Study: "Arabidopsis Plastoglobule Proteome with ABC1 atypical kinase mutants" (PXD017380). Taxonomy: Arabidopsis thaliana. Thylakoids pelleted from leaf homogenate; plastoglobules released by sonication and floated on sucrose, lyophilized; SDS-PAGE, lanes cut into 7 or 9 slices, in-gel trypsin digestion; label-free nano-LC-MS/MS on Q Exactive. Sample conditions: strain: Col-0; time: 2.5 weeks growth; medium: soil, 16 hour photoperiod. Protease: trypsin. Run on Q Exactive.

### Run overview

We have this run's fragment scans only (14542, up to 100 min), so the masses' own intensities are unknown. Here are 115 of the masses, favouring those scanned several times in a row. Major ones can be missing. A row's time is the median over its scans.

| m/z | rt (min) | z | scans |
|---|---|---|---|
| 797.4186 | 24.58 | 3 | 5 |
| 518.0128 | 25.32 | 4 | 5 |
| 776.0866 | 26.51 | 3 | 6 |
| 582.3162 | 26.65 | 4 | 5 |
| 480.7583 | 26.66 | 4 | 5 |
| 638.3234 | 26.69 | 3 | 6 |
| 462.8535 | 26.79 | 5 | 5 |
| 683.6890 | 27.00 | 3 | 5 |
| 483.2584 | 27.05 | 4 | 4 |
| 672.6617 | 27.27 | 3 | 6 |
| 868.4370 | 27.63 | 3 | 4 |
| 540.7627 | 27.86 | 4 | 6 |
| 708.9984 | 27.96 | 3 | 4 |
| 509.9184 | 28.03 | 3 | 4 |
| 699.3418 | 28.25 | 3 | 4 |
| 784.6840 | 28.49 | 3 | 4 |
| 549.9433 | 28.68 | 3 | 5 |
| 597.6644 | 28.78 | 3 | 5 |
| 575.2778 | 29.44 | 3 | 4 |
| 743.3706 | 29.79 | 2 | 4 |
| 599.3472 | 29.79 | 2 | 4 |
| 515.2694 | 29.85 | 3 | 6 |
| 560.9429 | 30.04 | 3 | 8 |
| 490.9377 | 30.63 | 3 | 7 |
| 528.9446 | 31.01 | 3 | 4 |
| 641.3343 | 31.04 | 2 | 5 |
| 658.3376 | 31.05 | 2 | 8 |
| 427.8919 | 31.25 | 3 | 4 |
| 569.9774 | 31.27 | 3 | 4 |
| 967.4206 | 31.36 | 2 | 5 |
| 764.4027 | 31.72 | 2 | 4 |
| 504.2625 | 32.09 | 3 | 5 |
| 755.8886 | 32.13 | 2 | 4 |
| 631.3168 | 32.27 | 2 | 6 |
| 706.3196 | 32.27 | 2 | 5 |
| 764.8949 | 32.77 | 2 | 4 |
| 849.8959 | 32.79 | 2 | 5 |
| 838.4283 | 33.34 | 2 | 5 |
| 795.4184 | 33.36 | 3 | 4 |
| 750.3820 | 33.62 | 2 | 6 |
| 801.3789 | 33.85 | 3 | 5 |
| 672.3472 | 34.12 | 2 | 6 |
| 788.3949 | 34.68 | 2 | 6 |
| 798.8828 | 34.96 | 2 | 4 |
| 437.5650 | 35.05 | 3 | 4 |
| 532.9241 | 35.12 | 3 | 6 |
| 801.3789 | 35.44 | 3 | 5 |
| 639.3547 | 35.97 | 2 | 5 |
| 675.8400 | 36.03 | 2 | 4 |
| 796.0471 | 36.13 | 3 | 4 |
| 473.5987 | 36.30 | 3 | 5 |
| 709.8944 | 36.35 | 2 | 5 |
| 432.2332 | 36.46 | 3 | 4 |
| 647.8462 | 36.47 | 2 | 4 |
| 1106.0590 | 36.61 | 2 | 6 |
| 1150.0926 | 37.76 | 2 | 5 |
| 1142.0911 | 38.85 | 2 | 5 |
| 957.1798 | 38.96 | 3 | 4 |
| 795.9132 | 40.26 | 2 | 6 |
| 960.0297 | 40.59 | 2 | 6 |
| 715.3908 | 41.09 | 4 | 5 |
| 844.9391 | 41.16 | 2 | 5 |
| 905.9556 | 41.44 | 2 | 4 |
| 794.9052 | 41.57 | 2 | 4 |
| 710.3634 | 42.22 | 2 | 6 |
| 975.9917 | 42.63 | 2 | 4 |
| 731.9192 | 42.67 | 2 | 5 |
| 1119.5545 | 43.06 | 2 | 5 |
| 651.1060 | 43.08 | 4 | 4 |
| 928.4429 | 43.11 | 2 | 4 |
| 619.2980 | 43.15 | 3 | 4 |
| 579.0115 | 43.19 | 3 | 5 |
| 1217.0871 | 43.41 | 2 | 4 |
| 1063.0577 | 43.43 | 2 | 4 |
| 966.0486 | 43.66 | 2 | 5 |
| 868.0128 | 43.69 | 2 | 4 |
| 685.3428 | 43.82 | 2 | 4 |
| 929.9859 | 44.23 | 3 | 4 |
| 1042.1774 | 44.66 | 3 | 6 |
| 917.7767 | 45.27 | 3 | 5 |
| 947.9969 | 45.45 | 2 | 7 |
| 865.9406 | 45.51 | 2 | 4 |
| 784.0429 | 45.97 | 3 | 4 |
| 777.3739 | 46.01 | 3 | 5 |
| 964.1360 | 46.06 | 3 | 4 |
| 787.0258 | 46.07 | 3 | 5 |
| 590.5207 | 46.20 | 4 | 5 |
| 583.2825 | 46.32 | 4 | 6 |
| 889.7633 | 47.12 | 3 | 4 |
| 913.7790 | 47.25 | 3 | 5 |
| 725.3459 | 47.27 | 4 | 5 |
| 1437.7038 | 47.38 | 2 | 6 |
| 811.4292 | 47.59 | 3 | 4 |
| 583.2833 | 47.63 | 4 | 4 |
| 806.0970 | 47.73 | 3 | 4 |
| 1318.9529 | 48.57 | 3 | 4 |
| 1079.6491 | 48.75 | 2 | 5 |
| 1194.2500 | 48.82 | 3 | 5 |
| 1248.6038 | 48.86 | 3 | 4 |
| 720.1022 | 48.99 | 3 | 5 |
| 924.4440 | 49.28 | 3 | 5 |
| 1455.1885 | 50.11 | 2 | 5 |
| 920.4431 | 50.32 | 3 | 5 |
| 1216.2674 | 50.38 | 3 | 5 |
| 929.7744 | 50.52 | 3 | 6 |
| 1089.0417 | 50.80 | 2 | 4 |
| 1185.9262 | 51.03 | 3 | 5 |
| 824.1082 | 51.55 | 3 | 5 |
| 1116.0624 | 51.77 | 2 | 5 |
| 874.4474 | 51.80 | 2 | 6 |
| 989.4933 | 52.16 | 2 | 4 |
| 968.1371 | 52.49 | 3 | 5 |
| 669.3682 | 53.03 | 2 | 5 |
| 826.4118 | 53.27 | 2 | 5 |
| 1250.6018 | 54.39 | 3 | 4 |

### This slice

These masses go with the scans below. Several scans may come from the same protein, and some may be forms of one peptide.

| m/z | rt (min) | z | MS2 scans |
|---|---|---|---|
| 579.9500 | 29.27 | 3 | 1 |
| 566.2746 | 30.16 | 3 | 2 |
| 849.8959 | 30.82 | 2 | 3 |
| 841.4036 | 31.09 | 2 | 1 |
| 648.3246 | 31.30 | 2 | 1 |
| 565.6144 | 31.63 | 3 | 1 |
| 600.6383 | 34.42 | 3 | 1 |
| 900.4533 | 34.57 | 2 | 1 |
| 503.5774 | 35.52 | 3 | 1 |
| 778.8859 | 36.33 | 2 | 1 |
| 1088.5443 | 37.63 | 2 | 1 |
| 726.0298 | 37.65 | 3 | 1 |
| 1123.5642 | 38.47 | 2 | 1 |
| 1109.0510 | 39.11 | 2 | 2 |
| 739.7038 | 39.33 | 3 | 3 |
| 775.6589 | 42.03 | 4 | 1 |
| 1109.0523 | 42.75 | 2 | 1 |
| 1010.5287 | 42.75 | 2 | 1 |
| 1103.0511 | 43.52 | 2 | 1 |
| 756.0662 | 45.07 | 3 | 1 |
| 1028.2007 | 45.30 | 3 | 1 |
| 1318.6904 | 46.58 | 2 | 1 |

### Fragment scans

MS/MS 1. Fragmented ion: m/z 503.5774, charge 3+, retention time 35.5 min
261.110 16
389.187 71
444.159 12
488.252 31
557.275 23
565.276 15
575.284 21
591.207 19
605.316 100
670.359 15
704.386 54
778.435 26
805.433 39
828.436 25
First choice: NDTMELTVTDIEK
Certainty: 0.90
Source protein: ATP synthase subunit delta, chloroplastic (ATPD, Q9SSS9)
Annotation: 444.159 -> b4-H2O, 591.207 -> b5, 605.316 -> y5, 704.386 -> y6, 805.433 -> y7

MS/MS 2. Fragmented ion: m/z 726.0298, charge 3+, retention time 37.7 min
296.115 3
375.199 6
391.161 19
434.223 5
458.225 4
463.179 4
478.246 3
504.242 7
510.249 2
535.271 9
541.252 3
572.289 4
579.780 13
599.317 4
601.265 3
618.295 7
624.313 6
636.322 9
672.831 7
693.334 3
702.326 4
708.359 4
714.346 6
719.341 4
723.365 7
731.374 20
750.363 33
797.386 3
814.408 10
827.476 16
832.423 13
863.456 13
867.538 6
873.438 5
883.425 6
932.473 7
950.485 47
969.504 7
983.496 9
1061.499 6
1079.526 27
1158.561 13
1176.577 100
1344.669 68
First choice: DQFINLTPAPESINTTSAEK
Certainty: 0.99
Source protein: Protein CHLORORESPIRATORY REDUCTION 41, chloroplastic (CRR41, Q9C685)
Annotation: 391.161 -> b3, 434.223 -> y4, 504.242 -> b4, 535.271 -> y5, 579.780 -> y11-H2O^2, 601.265 -> b5-NH3, 618.295 -> b5, 624.313 -> y12^2, 636.322 -> y6, 672.831 -> y13^2, 714.346 -> b6-NH3, 723.365 -> y14^2, 731.374 -> b6, 750.363 -> y7, 814.408 -> b7-H2O, 832.423 -> b7, 863.456 -> y8, 932.473 -> y9-H2O, 950.485 -> y9, 983.496 -> b9-NH3, 1061.499 -> y10-H2O, 1079.526 -> y10, 1158.561 -> y11-H2O, 1176.577 -> y11, 1344.669 -> y13

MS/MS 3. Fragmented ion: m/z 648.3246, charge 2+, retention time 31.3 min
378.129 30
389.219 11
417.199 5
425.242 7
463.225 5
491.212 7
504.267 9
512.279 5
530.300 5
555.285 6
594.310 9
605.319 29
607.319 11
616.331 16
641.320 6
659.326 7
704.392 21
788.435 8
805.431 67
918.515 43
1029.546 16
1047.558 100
Compared with scan 1, the neutral mass is about 213.08 Da lighter. Recurring here: scan 1's y5, y6 and y7. Shifted by that mass: that scan's b5 to 378.129 (b3 here).
First choice: TM[+15.9949]ELTVTDIEK
Certainty: 0.99
Source protein: ATP synthase subunit delta, chloroplastic (ATPD, Q9SSS9)
Annotation: 378.129 -> b3, 417.199 -> int TVTD, 463.225 -> a4, 491.212 -> b4, 504.267 -> y4, 605.319 -> y5, 704.392 -> y6, 805.431 -> y7, 918.515 -> y8, 1029.546 -> y9-H2O, 1047.558 -> y9

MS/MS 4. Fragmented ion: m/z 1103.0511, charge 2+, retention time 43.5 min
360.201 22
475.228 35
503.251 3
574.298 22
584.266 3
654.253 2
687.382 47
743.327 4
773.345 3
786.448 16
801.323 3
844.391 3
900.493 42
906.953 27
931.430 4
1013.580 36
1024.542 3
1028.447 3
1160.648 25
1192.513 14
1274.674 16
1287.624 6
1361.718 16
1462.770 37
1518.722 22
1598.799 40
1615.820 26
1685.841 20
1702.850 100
First choice: SSSLQSH[+15.9949]TSNFLNVLVDANR
Certainty: 0.90
Source protein: ATP synthase subunit delta, chloroplastic (ATPD, Q9SSS9)
Annotation: 360.201 -> y3, 475.228 -> y4, 503.251 -> b5, 574.298 -> y5, 687.382 -> y6, 743.327 -> b7, 786.448 -> y7, 844.391 -> b8, 900.493 -> y8, 906.953 -> y16-H2O^2, 1013.580 -> y9, 1028.447 -> b10-NH3, 1160.648 -> y10, 1192.513 -> b11, 1274.674 -> y11, 1361.718 -> y12, 1462.770 -> y13, 1518.722 -> b14, 1598.799 -> y14-NH3, 1615.820 -> y14, 1685.841 -> y15-NH3, 1702.850 -> y15

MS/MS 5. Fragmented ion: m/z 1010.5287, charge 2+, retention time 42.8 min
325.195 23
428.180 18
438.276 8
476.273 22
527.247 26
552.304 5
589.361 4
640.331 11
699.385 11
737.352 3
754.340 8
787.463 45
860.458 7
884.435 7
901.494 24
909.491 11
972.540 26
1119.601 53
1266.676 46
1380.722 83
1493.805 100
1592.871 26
First choice: SDPQVLNFFANPTITVEK
Certainty: 0.99
Source protein: ATP synthase subunit delta, chloroplastic (ATPD, Q9SSS9)
Annotation: 428.180 -> b4, 438.276 -> int PQVL, 476.273 -> y4, 527.247 -> b5, 589.361 -> y5, 640.331 -> b6, 699.385 -> int PQVLNF, 737.352 -> b7-NH3, 787.463 -> y7, 901.494 -> y8, 909.491 -> y16^2, 972.540 -> y9, 1119.601 -> y10, 1266.676 -> y11, 1380.722 -> y12, 1493.805 -> y13, 1592.871 -> y14

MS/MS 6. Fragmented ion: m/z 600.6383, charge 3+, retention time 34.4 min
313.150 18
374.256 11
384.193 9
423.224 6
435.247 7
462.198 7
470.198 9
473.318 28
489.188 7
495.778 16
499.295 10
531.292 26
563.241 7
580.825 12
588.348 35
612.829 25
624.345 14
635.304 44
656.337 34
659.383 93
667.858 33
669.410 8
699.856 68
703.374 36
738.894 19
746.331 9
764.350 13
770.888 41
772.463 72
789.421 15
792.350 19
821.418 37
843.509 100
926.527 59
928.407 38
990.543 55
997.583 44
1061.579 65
First choice: SATAASSYAM[+15.9949]ALADVAKR
Certainty: 0.99
Source protein: ATP synthase subunit delta, chloroplastic (ATPD, Q9SSS9)
Annotation: 313.150 -> b4-H2O, 374.256 -> y3, 384.193 -> b5-H2O, 473.318 -> y4, 495.778 -> y9^2, 499.295 -> y10-CH4SO^2, 531.292 -> y10^2, 580.825 -> y11-CH4SO^2, 588.348 -> y5, 612.829 -> y11^2, 624.345 -> y12-CH4SO^2, 656.337 -> y12^2, 659.383 -> y6, 667.858 -> y13-CH4SO^2, 699.856 -> y13^2, 738.894 -> y15-CH4SO^2, 770.888 -> y15^2, 772.463 -> y7, 789.421 -> y16-CH4SO^2, 792.350 -> b9-H2O, 821.418 -> y16^2, 843.509 -> y8, 990.543 -> y9, 997.583 -> y10-CH4SO, 1061.579 -> y10

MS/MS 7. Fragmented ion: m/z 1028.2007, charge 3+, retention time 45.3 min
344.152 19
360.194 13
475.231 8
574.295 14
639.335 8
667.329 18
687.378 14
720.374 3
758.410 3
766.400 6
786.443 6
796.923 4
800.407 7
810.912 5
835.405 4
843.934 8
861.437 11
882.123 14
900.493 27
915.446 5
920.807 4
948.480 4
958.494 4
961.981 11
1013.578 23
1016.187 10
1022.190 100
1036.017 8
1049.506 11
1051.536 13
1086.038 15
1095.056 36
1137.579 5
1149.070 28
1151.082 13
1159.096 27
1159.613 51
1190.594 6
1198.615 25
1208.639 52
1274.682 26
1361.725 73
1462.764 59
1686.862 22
Against scan 4, the neutral mass is about 877.49 Da heavier. The peaks in common include that scan's y5, y6, y7, y8, y9, y11, y12 and y13.
First choice: [-17.0265]-QVIDDIVKSSSLQSHTSNFLNVLVDANR
Certainty: 0.99
Source protein: ATP synthase subunit delta, chloroplastic (ATPD, Q9SSS9)
Annotation: 360.194 -> y3, 475.231 -> y4, 574.295 -> y5, 639.335 -> a6, 667.329 -> b6, 687.378 -> y6, 766.400 -> b7, 786.443 -> y7, 800.407 -> y14^2, 810.912 -> b15^2, 835.405 -> y15-NH3^2, 843.934 -> y15^2, 861.437 -> b16^2, 900.493 -> y8, 961.981 -> b18^2, 1013.578 -> y9, 1022.190 -> precursor-H2O^3, 1051.536 -> y19^2, 1086.038 -> y20-H2O^2, 1095.056 -> y20^2, 1137.579 -> b11-H2O, 1149.070 -> b21^2, 1159.096 -> y21^2, 1198.615 -> b22^2, 1208.639 -> y22^2, 1274.682 -> y11, 1361.725 -> y12, 1462.764 -> y13, 1686.862 -> y15

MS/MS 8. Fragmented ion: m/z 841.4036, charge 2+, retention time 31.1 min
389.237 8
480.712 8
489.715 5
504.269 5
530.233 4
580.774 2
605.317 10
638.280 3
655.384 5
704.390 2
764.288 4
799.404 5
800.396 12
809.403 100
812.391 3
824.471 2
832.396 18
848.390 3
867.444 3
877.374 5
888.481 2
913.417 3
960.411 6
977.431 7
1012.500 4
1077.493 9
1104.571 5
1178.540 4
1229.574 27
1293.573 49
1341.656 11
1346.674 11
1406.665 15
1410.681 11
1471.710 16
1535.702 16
Against scan 3, this peptide measures about 386.16 Da heavier. Shared peaks include scan 3's y4, y5 and y6. Shifted by that mass: scan 3's b3 to 764.288 (b6 here), b4 to 877.374 (b7 here).
First choice: RN[+0.9840]DTM[+15.9949]ELTVTDIEK
Certainty: 0.98
Source protein: ATP synthase subunit delta, chloroplastic (ATPD, Q9SSS9)
Annotation: 389.237 -> y3, 480.712 -> b8-H2O^2, 489.715 -> b8^2, 504.269 -> y4, 530.233 -> b9-H2O^2, 580.774 -> b10-H2O^2, 605.317 -> y5, 638.280 -> b11-H2O^2, 704.390 -> y6, 764.288 -> b6, 809.403 -> precursor-CH4SO^2, 832.396 -> precursor-H2O^2, 877.374 -> b7, 960.411 -> b8-H2O, 1077.493 -> b9, 1178.540 -> b10, 1229.574 -> b11-CH4SO, 1293.573 -> b11, 1346.674 -> y12-CH4SO, 1406.665 -> b12, 1410.681 -> y12, 1535.702 -> b13

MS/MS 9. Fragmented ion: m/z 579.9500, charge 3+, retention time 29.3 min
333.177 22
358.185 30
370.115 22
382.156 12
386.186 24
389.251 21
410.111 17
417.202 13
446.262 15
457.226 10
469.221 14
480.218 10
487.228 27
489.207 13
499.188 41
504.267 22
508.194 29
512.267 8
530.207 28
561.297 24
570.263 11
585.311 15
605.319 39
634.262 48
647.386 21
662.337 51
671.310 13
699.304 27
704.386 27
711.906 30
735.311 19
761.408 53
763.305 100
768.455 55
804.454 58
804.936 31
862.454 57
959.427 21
First choice: RNDTM[+15.9949]ELTVTDIE[+57.0215]K
Certainty: 0.40
Also possible: RNDTM[+15.9949]ELTVTDIEK[+57.0215] (0.30)
Same sequence; the site is what is uncertain.
Source protein: ATP synthase subunit delta, chloroplastic (ATPD, Q9SSS9), if the peptide is right
Annotation (best match): 333.177 -> y2, 358.185 -> a3, 382.156 -> b6^2, 417.202 -> int TVTD, 446.262 -> y3, 469.221 -> b4-H2O, 480.218 -> b8-H2O^2, 487.228 -> b4, 570.263 -> b5-CH4SO, 634.262 -> b5, 662.337 -> y5, 699.304 -> b6-CH4SO, 735.311 -> a6, 761.408 -> y6, 763.305 -> b6, 862.454 -> y7, 959.427 -> b8-H2O

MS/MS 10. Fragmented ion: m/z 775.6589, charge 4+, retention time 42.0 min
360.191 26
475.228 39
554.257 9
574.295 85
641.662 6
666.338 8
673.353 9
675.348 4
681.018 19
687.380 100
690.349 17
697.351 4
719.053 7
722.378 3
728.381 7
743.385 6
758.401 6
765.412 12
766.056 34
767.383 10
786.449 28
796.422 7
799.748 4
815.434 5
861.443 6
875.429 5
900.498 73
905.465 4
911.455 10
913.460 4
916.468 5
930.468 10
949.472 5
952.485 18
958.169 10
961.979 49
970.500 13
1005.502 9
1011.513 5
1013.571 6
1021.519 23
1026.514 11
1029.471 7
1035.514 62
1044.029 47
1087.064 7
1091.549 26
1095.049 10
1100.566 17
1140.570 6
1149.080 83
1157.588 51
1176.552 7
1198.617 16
Against scan 7, the neutral mass is about 17.03 Da heavier. Recurring here: scan 7's y4, y5, y6, y7, y8, y9 and y20^2. Shifted by that mass, divided by the ion's charge: scan 7's b18^2 to 970.500, b21^2 to 1157.588.
First choice: QVIDDIVKSSSLQSHTSNFLNVLVDANR
Certainty: 0.90
Source protein: ATP synthase subunit delta, chloroplastic (ATPD, Q9SSS9)
Annotation: 475.228 -> y4, 574.295 -> y5, 666.338 -> b6-H2O, 687.380 -> y6, 765.412 -> b7-H2O, 786.449 -> y7, 861.443 -> b16-NH3^2, 900.498 -> y8, 913.460 -> b17^2, 958.169 -> y26^3, 961.979 -> b18-NH3^2, 970.500 -> b18^2, 1013.571 -> y9, 1035.514 -> b19-NH3^2, 1044.029 -> b19^2, 1091.549 -> b20-H2O^2, 1095.049 -> y20^2, 1100.566 -> b20^2, 1149.080 -> b21-NH3^2, 1157.588 -> b21^2, 1198.617 -> b22-NH3^2

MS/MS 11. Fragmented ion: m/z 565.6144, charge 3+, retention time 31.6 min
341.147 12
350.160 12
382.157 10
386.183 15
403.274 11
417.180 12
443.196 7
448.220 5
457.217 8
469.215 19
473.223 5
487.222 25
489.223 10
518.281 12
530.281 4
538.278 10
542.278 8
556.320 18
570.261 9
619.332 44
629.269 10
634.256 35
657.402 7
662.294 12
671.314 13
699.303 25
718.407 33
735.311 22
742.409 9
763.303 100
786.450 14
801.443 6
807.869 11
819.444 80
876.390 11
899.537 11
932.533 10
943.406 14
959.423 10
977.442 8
First choice: unidentified

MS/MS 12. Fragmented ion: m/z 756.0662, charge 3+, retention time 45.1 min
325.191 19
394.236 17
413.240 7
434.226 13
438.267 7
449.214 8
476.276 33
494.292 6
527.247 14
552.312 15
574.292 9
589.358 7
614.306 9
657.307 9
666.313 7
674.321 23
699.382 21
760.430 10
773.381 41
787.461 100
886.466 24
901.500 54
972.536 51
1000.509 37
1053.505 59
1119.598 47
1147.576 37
Relative to scan 5, the neutral mass is about 246.13 Da heavier. The peaks in common include that scan's y4, y5, y7, y8, y9 and y10. Shifted by that mass: that scan's b4 to 674.321 (b6 here), b5 to 773.381 (b7 here), b6 to 886.466 (b8 here).
First choice: VFSDPQVLNFFANPTITVEK
Certainty: 0.99
Source protein: ATP synthase subunit delta, chloroplastic (ATPD, Q9SSS9)
Annotation: 394.236 -> y7^2, 413.240 -> int PTIT, 476.276 -> y4, 552.312 -> int PQVLN, 589.358 -> y5, 674.321 -> b6, 699.382 -> int PQVLNF, 773.381 -> b7, 787.461 -> y7, 886.466 -> b8, 901.500 -> y8, 972.536 -> y9, 1000.509 -> b9, 1119.598 -> y10, 1147.576 -> b10

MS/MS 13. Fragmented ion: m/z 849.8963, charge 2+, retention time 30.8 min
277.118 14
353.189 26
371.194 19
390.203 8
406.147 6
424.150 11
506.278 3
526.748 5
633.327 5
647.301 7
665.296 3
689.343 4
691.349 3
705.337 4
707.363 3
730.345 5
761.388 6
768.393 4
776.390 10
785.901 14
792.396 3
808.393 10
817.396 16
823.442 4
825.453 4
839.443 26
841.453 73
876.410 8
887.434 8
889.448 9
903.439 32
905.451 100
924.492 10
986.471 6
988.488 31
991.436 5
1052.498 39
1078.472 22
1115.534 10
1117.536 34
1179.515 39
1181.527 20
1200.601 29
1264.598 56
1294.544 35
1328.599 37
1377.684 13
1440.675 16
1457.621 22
First choice: no confident match

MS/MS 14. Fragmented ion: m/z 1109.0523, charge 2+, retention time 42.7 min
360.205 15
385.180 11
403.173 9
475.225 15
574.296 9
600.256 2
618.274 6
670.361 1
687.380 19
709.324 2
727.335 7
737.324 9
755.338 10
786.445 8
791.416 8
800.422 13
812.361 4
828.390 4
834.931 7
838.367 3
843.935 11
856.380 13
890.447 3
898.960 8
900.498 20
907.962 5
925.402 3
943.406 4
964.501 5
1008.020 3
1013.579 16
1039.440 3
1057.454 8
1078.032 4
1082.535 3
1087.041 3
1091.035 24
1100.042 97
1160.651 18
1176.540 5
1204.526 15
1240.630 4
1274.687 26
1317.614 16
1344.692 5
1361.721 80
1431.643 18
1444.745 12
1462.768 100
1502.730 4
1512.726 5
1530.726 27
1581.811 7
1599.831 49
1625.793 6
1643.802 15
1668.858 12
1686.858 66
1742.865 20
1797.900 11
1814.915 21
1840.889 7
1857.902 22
First choice: SS[+27.9949]SLQSHTSNFLNVLVDANR
Certainty: 0.40
Also possible: S[+27.9949]SSLQSHTSNFLNVLVDANR (0.40); [+27.9949]-SSSLQSHTSNFLNVLVDANR (0.05)
Same sequence; the site is what is uncertain.
Source protein: ATP synthase subunit delta, chloroplastic (ATPD, Q9SSS9)
Annotation (best match): 360.205 -> y3, 475.225 -> y4, 574.296 -> y5, 600.256 -> b6-H2O, 618.274 -> b6, 670.361 -> y6-NH3, 687.380 -> y6, 727.335 -> a7, 737.324 -> b7-H2O, 755.338 -> b7, 786.445 -> y7, 791.416 -> y14-H2O^2, 800.422 -> y14^2, 828.390 -> a8, 834.931 -> y15-H2O^2, 838.367 -> b8-H2O, 843.935 -> y15^2, 856.380 -> b8, 898.960 -> y16-H2O^2, 900.498 -> y8, 907.962 -> y16^2, 925.402 -> b9-H2O, 943.406 -> b9, 964.501 -> y17^2, 1008.020 -> y18^2, 1013.579 -> y9, 1039.440 -> b10-H2O, 1057.454 -> b10, 1100.042 -> precursor-H2O^2, 1160.651 -> y10, 1204.526 -> b11, 1274.687 -> y11, 1317.614 -> b12, 1344.692 -> y12-NH3, 1361.721 -> y12, 1431.643 -> b13, 1444.745 -> y13-H2O, 1462.768 -> y13, 1502.730 -> a14, 1512.726 -> b14-H2O, 1530.726 -> b14, 1581.811 -> y14-H2O, 1599.831 -> y14, 1625.793 -> b15-H2O, 1643.802 -> b15, 1668.858 -> y15-H2O, 1686.858 -> y15, 1742.865 -> b16, 1797.900 -> y16-NH3, 1814.915 -> y16, 1840.889 -> b17-NH3, 1857.902 -> b17

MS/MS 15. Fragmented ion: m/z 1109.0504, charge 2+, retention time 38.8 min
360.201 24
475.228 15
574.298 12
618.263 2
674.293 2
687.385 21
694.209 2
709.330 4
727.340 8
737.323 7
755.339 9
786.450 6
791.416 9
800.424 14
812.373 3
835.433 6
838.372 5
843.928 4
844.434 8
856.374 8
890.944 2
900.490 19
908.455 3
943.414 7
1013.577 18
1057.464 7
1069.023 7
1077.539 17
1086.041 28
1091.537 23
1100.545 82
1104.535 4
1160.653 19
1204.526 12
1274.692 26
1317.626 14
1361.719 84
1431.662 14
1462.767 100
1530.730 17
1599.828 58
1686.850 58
First choice: SS[+27.9949]SLQSHTSNFLNVLVDANR
Certainty: 0.30
Also possible: SSS[+27.9949]LQSHTSNFLNVLVDANR (0.30); S[+27.9949]SSLQSHTSNFLNVLVDANR (0.30)
Same sequence; the site is what is uncertain.
Source protein: ATP synthase subunit delta, chloroplastic (ATPD, Q9SSS9)
Annotation (best match): 360.201 -> y3, 475.228 -> y4, 574.298 -> y5, 618.263 -> b6, 687.385 -> y6, 727.340 -> a7, 737.323 -> b7-H2O, 755.339 -> b7, 786.450 -> y7, 791.416 -> y14-H2O^2, 800.424 -> y14^2, 835.433 -> y15-NH3^2, 838.372 -> b8-H2O, 843.928 -> y15^2, 856.374 -> b8, 900.490 -> y8, 943.414 -> b9, 1013.577 -> y9, 1057.464 -> b10, 1100.545 -> precursor-NH3^2, 1160.653 -> y10, 1204.526 -> b11, 1274.692 -> y11, 1317.626 -> b12, 1361.719 -> y12, 1431.662 -> b13, 1462.767 -> y13, 1530.730 -> b14, 1599.828 -> y14, 1686.850 -> y15

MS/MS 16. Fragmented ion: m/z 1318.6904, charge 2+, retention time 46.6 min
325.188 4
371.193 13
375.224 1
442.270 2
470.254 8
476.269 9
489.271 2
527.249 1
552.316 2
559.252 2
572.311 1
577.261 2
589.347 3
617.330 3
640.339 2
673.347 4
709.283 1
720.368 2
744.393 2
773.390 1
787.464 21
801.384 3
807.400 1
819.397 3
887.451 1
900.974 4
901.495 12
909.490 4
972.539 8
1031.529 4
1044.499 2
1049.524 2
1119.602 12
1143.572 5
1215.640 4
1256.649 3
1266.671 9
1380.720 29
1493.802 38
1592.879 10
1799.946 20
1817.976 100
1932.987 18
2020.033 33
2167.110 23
Compared with scan 12, this peptide measures about 370.19 Da heavier. The peaks in common include that scan's y4, y5, y7, y8, y9 and y10. Moved by the same mass: scan 12's b6 to 1044.499 (b9 here), b7 to 1143.572 (b10 here), b8 to 1256.649 (b11 here).
First choice: LEQVFSDPQVLNFFANPTITVEK
Certainty: 0.99
Source protein: ATP synthase subunit delta, chloroplastic (ATPD, Q9SSS9)
Annotation: 325.188 -> int PQV, 371.193 -> b3, 375.224 -> y3, 470.254 -> b4, 476.269 -> y4, 552.316 -> int PQVLN, 589.347 -> y5, 617.330 -> b5, 787.464 -> y7, 801.384 -> b7-H2O, 819.397 -> b7, 900.974 -> y16-NH3^2, 901.495 -> y8, 909.490 -> y16^2, 972.539 -> y9, 1044.499 -> b9, 1119.602 -> y10, 1143.572 -> b10, 1256.649 -> b11, 1266.671 -> y11, 1380.720 -> y12, 1493.802 -> y13, 1592.879 -> y14, 1799.946 -> y16-H2O, 1817.976 -> y16, 1932.987 -> y17, 2020.033 -> y18, 2167.110 -> y19

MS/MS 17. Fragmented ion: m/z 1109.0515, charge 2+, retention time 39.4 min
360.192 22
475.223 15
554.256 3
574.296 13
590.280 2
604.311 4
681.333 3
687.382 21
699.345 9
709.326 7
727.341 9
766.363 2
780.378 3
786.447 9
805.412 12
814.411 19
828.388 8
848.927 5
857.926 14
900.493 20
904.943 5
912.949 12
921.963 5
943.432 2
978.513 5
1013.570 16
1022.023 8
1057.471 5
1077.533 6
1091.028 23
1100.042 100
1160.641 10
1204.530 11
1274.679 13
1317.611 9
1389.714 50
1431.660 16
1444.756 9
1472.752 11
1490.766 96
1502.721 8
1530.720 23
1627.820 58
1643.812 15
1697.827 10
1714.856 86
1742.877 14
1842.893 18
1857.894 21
Against scan 4, the neutral mass is about 12.00 Da heavier. Recurring here: scan 4's y4, y5, y6, y7, y8, y9, y10 and y11. Moved by the same mass: that scan's b11 to 1204.530, b14 to 1530.720, y14 to 1627.820, y15 to 1714.856.
First choice: SSSLQSHTS[+27.9949]NFLNVLVDANR
Certainty: 0.90
Source protein: ATP synthase subunit delta, chloroplastic (ATPD, Q9SSS9)
Annotation: 475.223 -> y4, 574.296 -> y5, 590.280 -> b6, 687.382 -> y6, 699.345 -> a7, 709.326 -> b7-H2O, 727.341 -> b7, 786.447 -> y7, 805.412 -> y14-H2O^2, 814.411 -> y14^2, 828.388 -> b8, 848.927 -> y15-H2O^2, 857.926 -> y15^2, 900.493 -> y8, 912.949 -> y16-H2O^2, 921.963 -> y16^2, 978.513 -> y17^2, 1013.570 -> y9, 1022.023 -> y18^2, 1057.471 -> b10, 1100.042 -> precursor-H2O^2, 1160.641 -> y10, 1204.530 -> b11, 1274.679 -> y11, 1317.611 -> b12, 1389.714 -> y12, 1431.660 -> b13, 1472.752 -> y13-H2O, 1490.766 -> y13, 1502.721 -> a14, 1530.720 -> b14, 1627.820 -> y14, 1643.812 -> b15, 1697.827 -> y15-NH3, 1714.856 -> y15, 1742.877 -> b16, 1842.893 -> y16, 1857.894 -> b17

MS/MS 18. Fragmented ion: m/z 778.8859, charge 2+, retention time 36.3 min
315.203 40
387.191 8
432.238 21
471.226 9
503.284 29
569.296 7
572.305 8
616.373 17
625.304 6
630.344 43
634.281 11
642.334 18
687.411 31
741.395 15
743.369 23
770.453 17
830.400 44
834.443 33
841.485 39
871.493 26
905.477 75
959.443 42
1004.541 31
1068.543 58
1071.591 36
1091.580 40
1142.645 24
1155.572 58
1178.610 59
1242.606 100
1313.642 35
First choice: ATAASSYAM[+15.9949]ALADVAK
Certainty: 0.99
Source protein: ATP synthase subunit delta, chloroplastic (ATPD, Q9SSS9)
Annotation: 471.226 -> b6-H2O, 503.284 -> y5, 616.373 -> y6, 634.281 -> b7-H2O, 687.411 -> y7, 743.369 -> y15^2, 834.443 -> y8, 841.485 -> y9-CH4SO, 905.477 -> y9, 1004.541 -> y10-CH4SO, 1068.543 -> y10, 1091.580 -> y11-CH4SO, 1155.572 -> y11, 1178.610 -> y12-CH4SO, 1242.606 -> y12, 1313.642 -> y13

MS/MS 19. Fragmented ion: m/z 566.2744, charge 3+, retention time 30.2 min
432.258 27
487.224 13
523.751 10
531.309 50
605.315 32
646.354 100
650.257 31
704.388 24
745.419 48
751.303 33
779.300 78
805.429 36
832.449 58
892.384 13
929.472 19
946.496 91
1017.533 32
First choice: RNDTM[+31.9898]ELTVTDIEK
Certainty: 0.40
Source protein: ATP synthase subunit delta, chloroplastic (ATPD, Q9SSS9), if the peptide is right
Annotation: 487.224 -> b4, 605.315 -> y5, 650.257 -> b5, 704.388 -> y6, 751.303 -> a6, 779.300 -> b6, 805.429 -> y7, 892.384 -> b7

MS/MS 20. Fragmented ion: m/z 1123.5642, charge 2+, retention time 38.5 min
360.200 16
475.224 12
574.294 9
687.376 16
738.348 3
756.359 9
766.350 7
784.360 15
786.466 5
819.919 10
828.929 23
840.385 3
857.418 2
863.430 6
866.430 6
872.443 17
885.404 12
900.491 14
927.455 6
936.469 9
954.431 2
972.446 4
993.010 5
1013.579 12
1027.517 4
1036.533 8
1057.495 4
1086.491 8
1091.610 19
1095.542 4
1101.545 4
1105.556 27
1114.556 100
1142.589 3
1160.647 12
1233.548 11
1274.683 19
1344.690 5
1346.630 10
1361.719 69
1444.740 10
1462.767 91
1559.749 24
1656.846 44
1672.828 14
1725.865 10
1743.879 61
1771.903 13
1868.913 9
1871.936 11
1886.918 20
Relative to scan 17, this peptide measures about 29.03 Da heavier. The peaks in common include that scan's y4, y5, y6, y8, y9, y10 and y11. Moved by the same mass: scan 17's b10 to 1086.491, b11 to 1233.548, b12 to 1346.630, b14 to 1559.749, b15 to 1672.828.
First choice: SSSLQSH[+57.0215]TSNFLNVLVDANR
Certainty: 0.90
Source protein: ATP synthase subunit delta, chloroplastic (ATPD, Q9SSS9)
Annotation: 360.200 -> y3, 475.224 -> y4, 574.294 -> y5, 687.376 -> y6, 756.359 -> a7, 766.350 -> b7-H2O, 784.360 -> b7, 819.919 -> y14-H2O^2, 828.929 -> y14^2, 863.430 -> y15-H2O^2, 872.443 -> y15^2, 885.404 -> b8, 900.491 -> y8, 927.455 -> y16-H2O^2, 936.469 -> y16^2, 954.431 -> b9-H2O, 972.446 -> b9, 993.010 -> y17^2, 1013.579 -> y9, 1027.517 -> b19-H2O^2, 1036.533 -> y18^2, 1086.491 -> b10, 1114.556 -> precursor-H2O^2, 1160.647 -> y10, 1233.548 -> b11, 1274.683 -> y11, 1344.690 -> y12-NH3, 1346.630 -> b12, 1361.719 -> y12, 1444.740 -> y13-H2O, 1462.767 -> y13, 1559.749 -> b14, 1656.846 -> y14, 1672.828 -> b15, 1725.865 -> y15-H2O, 1743.879 -> y15, 1771.903 -> b16, 1868.913 -> b17-H2O, 1871.936 -> y16, 1886.918 -> b17

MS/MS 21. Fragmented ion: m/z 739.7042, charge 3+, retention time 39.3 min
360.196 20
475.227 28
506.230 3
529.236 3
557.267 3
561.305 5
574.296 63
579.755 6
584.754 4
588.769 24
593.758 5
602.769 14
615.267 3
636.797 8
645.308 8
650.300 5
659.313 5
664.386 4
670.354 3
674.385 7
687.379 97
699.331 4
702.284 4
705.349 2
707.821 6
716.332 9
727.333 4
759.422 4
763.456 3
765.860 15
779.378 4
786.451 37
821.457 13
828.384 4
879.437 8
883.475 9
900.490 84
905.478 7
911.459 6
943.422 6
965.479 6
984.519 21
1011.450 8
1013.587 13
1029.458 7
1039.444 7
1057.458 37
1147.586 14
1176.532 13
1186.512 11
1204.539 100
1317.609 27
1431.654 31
The same neutral mass as scan 17, at another charge and at about the same time. Recurring here: scan 17's b12, b13, y4, y5, y6, y7, y8 and y9.
First choice: SSSLQSHTS[+27.9949]NFLNVLVDANR
Certainty: 0.80
Source protein: ATP synthase subunit delta, chloroplastic (ATPD, Q9SSS9), if the peptide is right
Annotation: 360.196 -> y3, 475.227 -> y4, 529.236 -> b10^2, 557.267 -> y5-NH3, 574.296 -> y5, 593.758 -> b11-H2O^2, 602.769 -> b11^2, 650.300 -> b12-H2O^2, 659.313 -> b12^2, 670.354 -> y6-NH3, 687.379 -> y6, 707.821 -> b13-NH3^2, 716.332 -> b13^2, 727.333 -> b7, 765.860 -> b14^2, 786.451 -> y7, 828.384 -> b8, 883.475 -> y8-NH3, 900.490 -> y8, 943.422 -> b9, 1013.587 -> y9, 1029.458 -> a10, 1039.444 -> b10-H2O, 1057.458 -> b10, 1176.532 -> a11, 1186.512 -> b11-H2O, 1204.539 -> b11, 1317.609 -> b12, 1431.654 -> b13

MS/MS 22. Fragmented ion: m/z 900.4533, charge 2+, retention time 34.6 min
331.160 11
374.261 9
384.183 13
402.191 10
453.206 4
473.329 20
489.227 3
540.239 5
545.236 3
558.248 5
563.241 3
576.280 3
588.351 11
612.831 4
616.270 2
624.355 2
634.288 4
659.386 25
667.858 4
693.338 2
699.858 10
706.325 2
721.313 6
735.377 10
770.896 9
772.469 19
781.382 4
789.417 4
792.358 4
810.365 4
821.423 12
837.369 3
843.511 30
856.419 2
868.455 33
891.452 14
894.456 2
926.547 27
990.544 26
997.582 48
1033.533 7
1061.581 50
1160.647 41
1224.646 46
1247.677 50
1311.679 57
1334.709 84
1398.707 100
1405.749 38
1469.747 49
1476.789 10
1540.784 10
Same neutral mass as scan 6, in a different charge state and at about the same time. Recurring here: scan 6's y7, y8, y9, y10, y11^2, y13^2, y15^2 and y16^2.
First choice: SATAASSYAM[+15.9949]ALADVAKR
Certainty: 0.99
Source protein: ATP synthase subunit delta, chloroplastic (ATPD, Q9SSS9)
Annotation: 331.160 -> b4, 489.227 -> b6, 558.248 -> b7-H2O, 588.351 -> y5, 612.831 -> y11^2, 659.386 -> y6, 667.858 -> y13-CH4SO^2, 699.858 -> y13^2, 721.313 -> b8-H2O, 735.377 -> y14^2, 770.896 -> y15^2, 772.469 -> y7, 789.417 -> y16-CH4SO^2, 792.358 -> b9-H2O, 810.365 -> b9, 821.423 -> y16^2, 843.511 -> y8, 868.455 -> precursor-CH4SO^2, 891.452 -> precursor-H2O^2, 926.547 -> y9-CH4SO, 990.544 -> y9, 997.582 -> y10-CH4SO, 1061.581 -> y10, 1160.647 -> y11-CH4SO, 1224.646 -> y11, 1247.677 -> y12-CH4SO, 1311.679 -> y12, 1334.709 -> y13-CH4SO, 1398.707 -> y13, 1405.749 -> y14-CH4SO, 1469.747 -> y14, 1476.789 -> y15-CH4SO, 1540.784 -> y15

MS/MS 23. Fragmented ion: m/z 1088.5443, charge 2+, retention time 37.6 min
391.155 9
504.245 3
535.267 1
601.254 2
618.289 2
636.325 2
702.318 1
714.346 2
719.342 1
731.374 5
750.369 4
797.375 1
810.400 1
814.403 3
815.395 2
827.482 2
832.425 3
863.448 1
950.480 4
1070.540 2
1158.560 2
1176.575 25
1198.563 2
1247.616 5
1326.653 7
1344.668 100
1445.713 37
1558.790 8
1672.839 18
The same neutral mass as scan 2, in a different charge state and at about the same time. Shared peaks include scan 2's b7, y5, y6, y7, y8, y9, y11 and y13.
First choice: DQFINLTPAPESINTTSAEK
Certainty: 0.99
Source protein: Protein CHLORORESPIRATORY REDUCTION 41, chloroplastic (CRR41, Q9C685)
Annotation: 504.245 -> b4, 535.267 -> y5, 601.254 -> b5-NH3, 618.289 -> b5, 636.325 -> y6, 714.346 -> b6-NH3, 731.374 -> b6, 750.369 -> y7, 814.403 -> b7-H2O, 815.395 -> b7-NH3, 832.425 -> b7, 863.448 -> y8, 950.480 -> y9, 1158.560 -> y11-H2O, 1176.575 -> y11, 1247.616 -> y12, 1326.653 -> y13-H2O, 1344.668 -> y13, 1445.713 -> y14, 1558.790 -> y15, 1672.839 -> y16

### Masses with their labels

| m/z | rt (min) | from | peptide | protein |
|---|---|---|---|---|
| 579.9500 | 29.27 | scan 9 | RNDTM[+15.9949]ELTVTDIE[+57.0215]K (only a guess) | ATPD, if the peptide is right |
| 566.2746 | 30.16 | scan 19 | RNDTM[+31.9898]ELTVTDIEK (only a guess) | ATPD, if the peptide is right |
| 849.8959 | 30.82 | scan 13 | not assigned | - |
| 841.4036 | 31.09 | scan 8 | RN[+0.9840]DTM[+15.9949]ELTVTDIEK | ATPD |
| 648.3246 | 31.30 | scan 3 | TM[+15.9949]ELTVTDIEK | ATPD |
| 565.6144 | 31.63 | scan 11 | not assigned | - |
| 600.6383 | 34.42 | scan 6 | SATAASSYAM[+15.9949]ALADVAKR | ATPD |
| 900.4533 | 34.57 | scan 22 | SATAASSYAM[+15.9949]ALADVAKR | ATPD |
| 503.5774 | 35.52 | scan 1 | NDTMELTVTDIEK | ATPD |
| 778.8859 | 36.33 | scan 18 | ATAASSYAM[+15.9949]ALADVAK | ATPD |
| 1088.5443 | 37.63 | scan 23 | DQFINLTPAPESINTTSAEK | CRR41 |
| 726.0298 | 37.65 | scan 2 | DQFINLTPAPESINTTSAEK | CRR41 |
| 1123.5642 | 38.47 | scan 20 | SSSLQSH[+57.0215]TSNFLNVLVDANR | ATPD |
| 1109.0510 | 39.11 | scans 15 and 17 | SSSLQSHTS[+27.9949]NFLNVLVDANR | ATPD |
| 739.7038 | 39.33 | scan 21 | SSSLQSHTS[+27.9949]NFLNVLVDANR (uncertain) | ATPD, if the peptide is right |
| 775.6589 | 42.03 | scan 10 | QVIDDIVKSSSLQSHTSNFLNVLVDANR | ATPD |
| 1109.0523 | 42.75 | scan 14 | SS[+27.9949]SLQSHTSNFLNVLVDANR (site uncertain) | ATPD |
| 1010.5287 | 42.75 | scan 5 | SDPQVLNFFANPTITVEK | ATPD |
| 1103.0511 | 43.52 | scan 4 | SSSLQSH[+15.9949]TSNFLNVLVDANR | ATPD |
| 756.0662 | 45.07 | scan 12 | VFSDPQVLNFFANPTITVEK | ATPD |
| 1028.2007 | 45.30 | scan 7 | [-17.0265]-QVIDDIVKSSSLQSHTSNFLNVLVDANR | ATPD |
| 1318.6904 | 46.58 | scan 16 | LEQVFSDPQVLNFFANPTITVEK | ATPD |

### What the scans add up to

- Scans 1, 3, 4, 5, 6, 7, 8, 10, 12, 14, 15, 16, 17, 18, 20 and 22: 10 peptides of ATP synthase subunit delta, chloroplastic (ATPD, Q9SSS9). These scans cover residues 48-101 and 104-131 of its 234 residues. Scans 9, 19 and 21 may belong here too.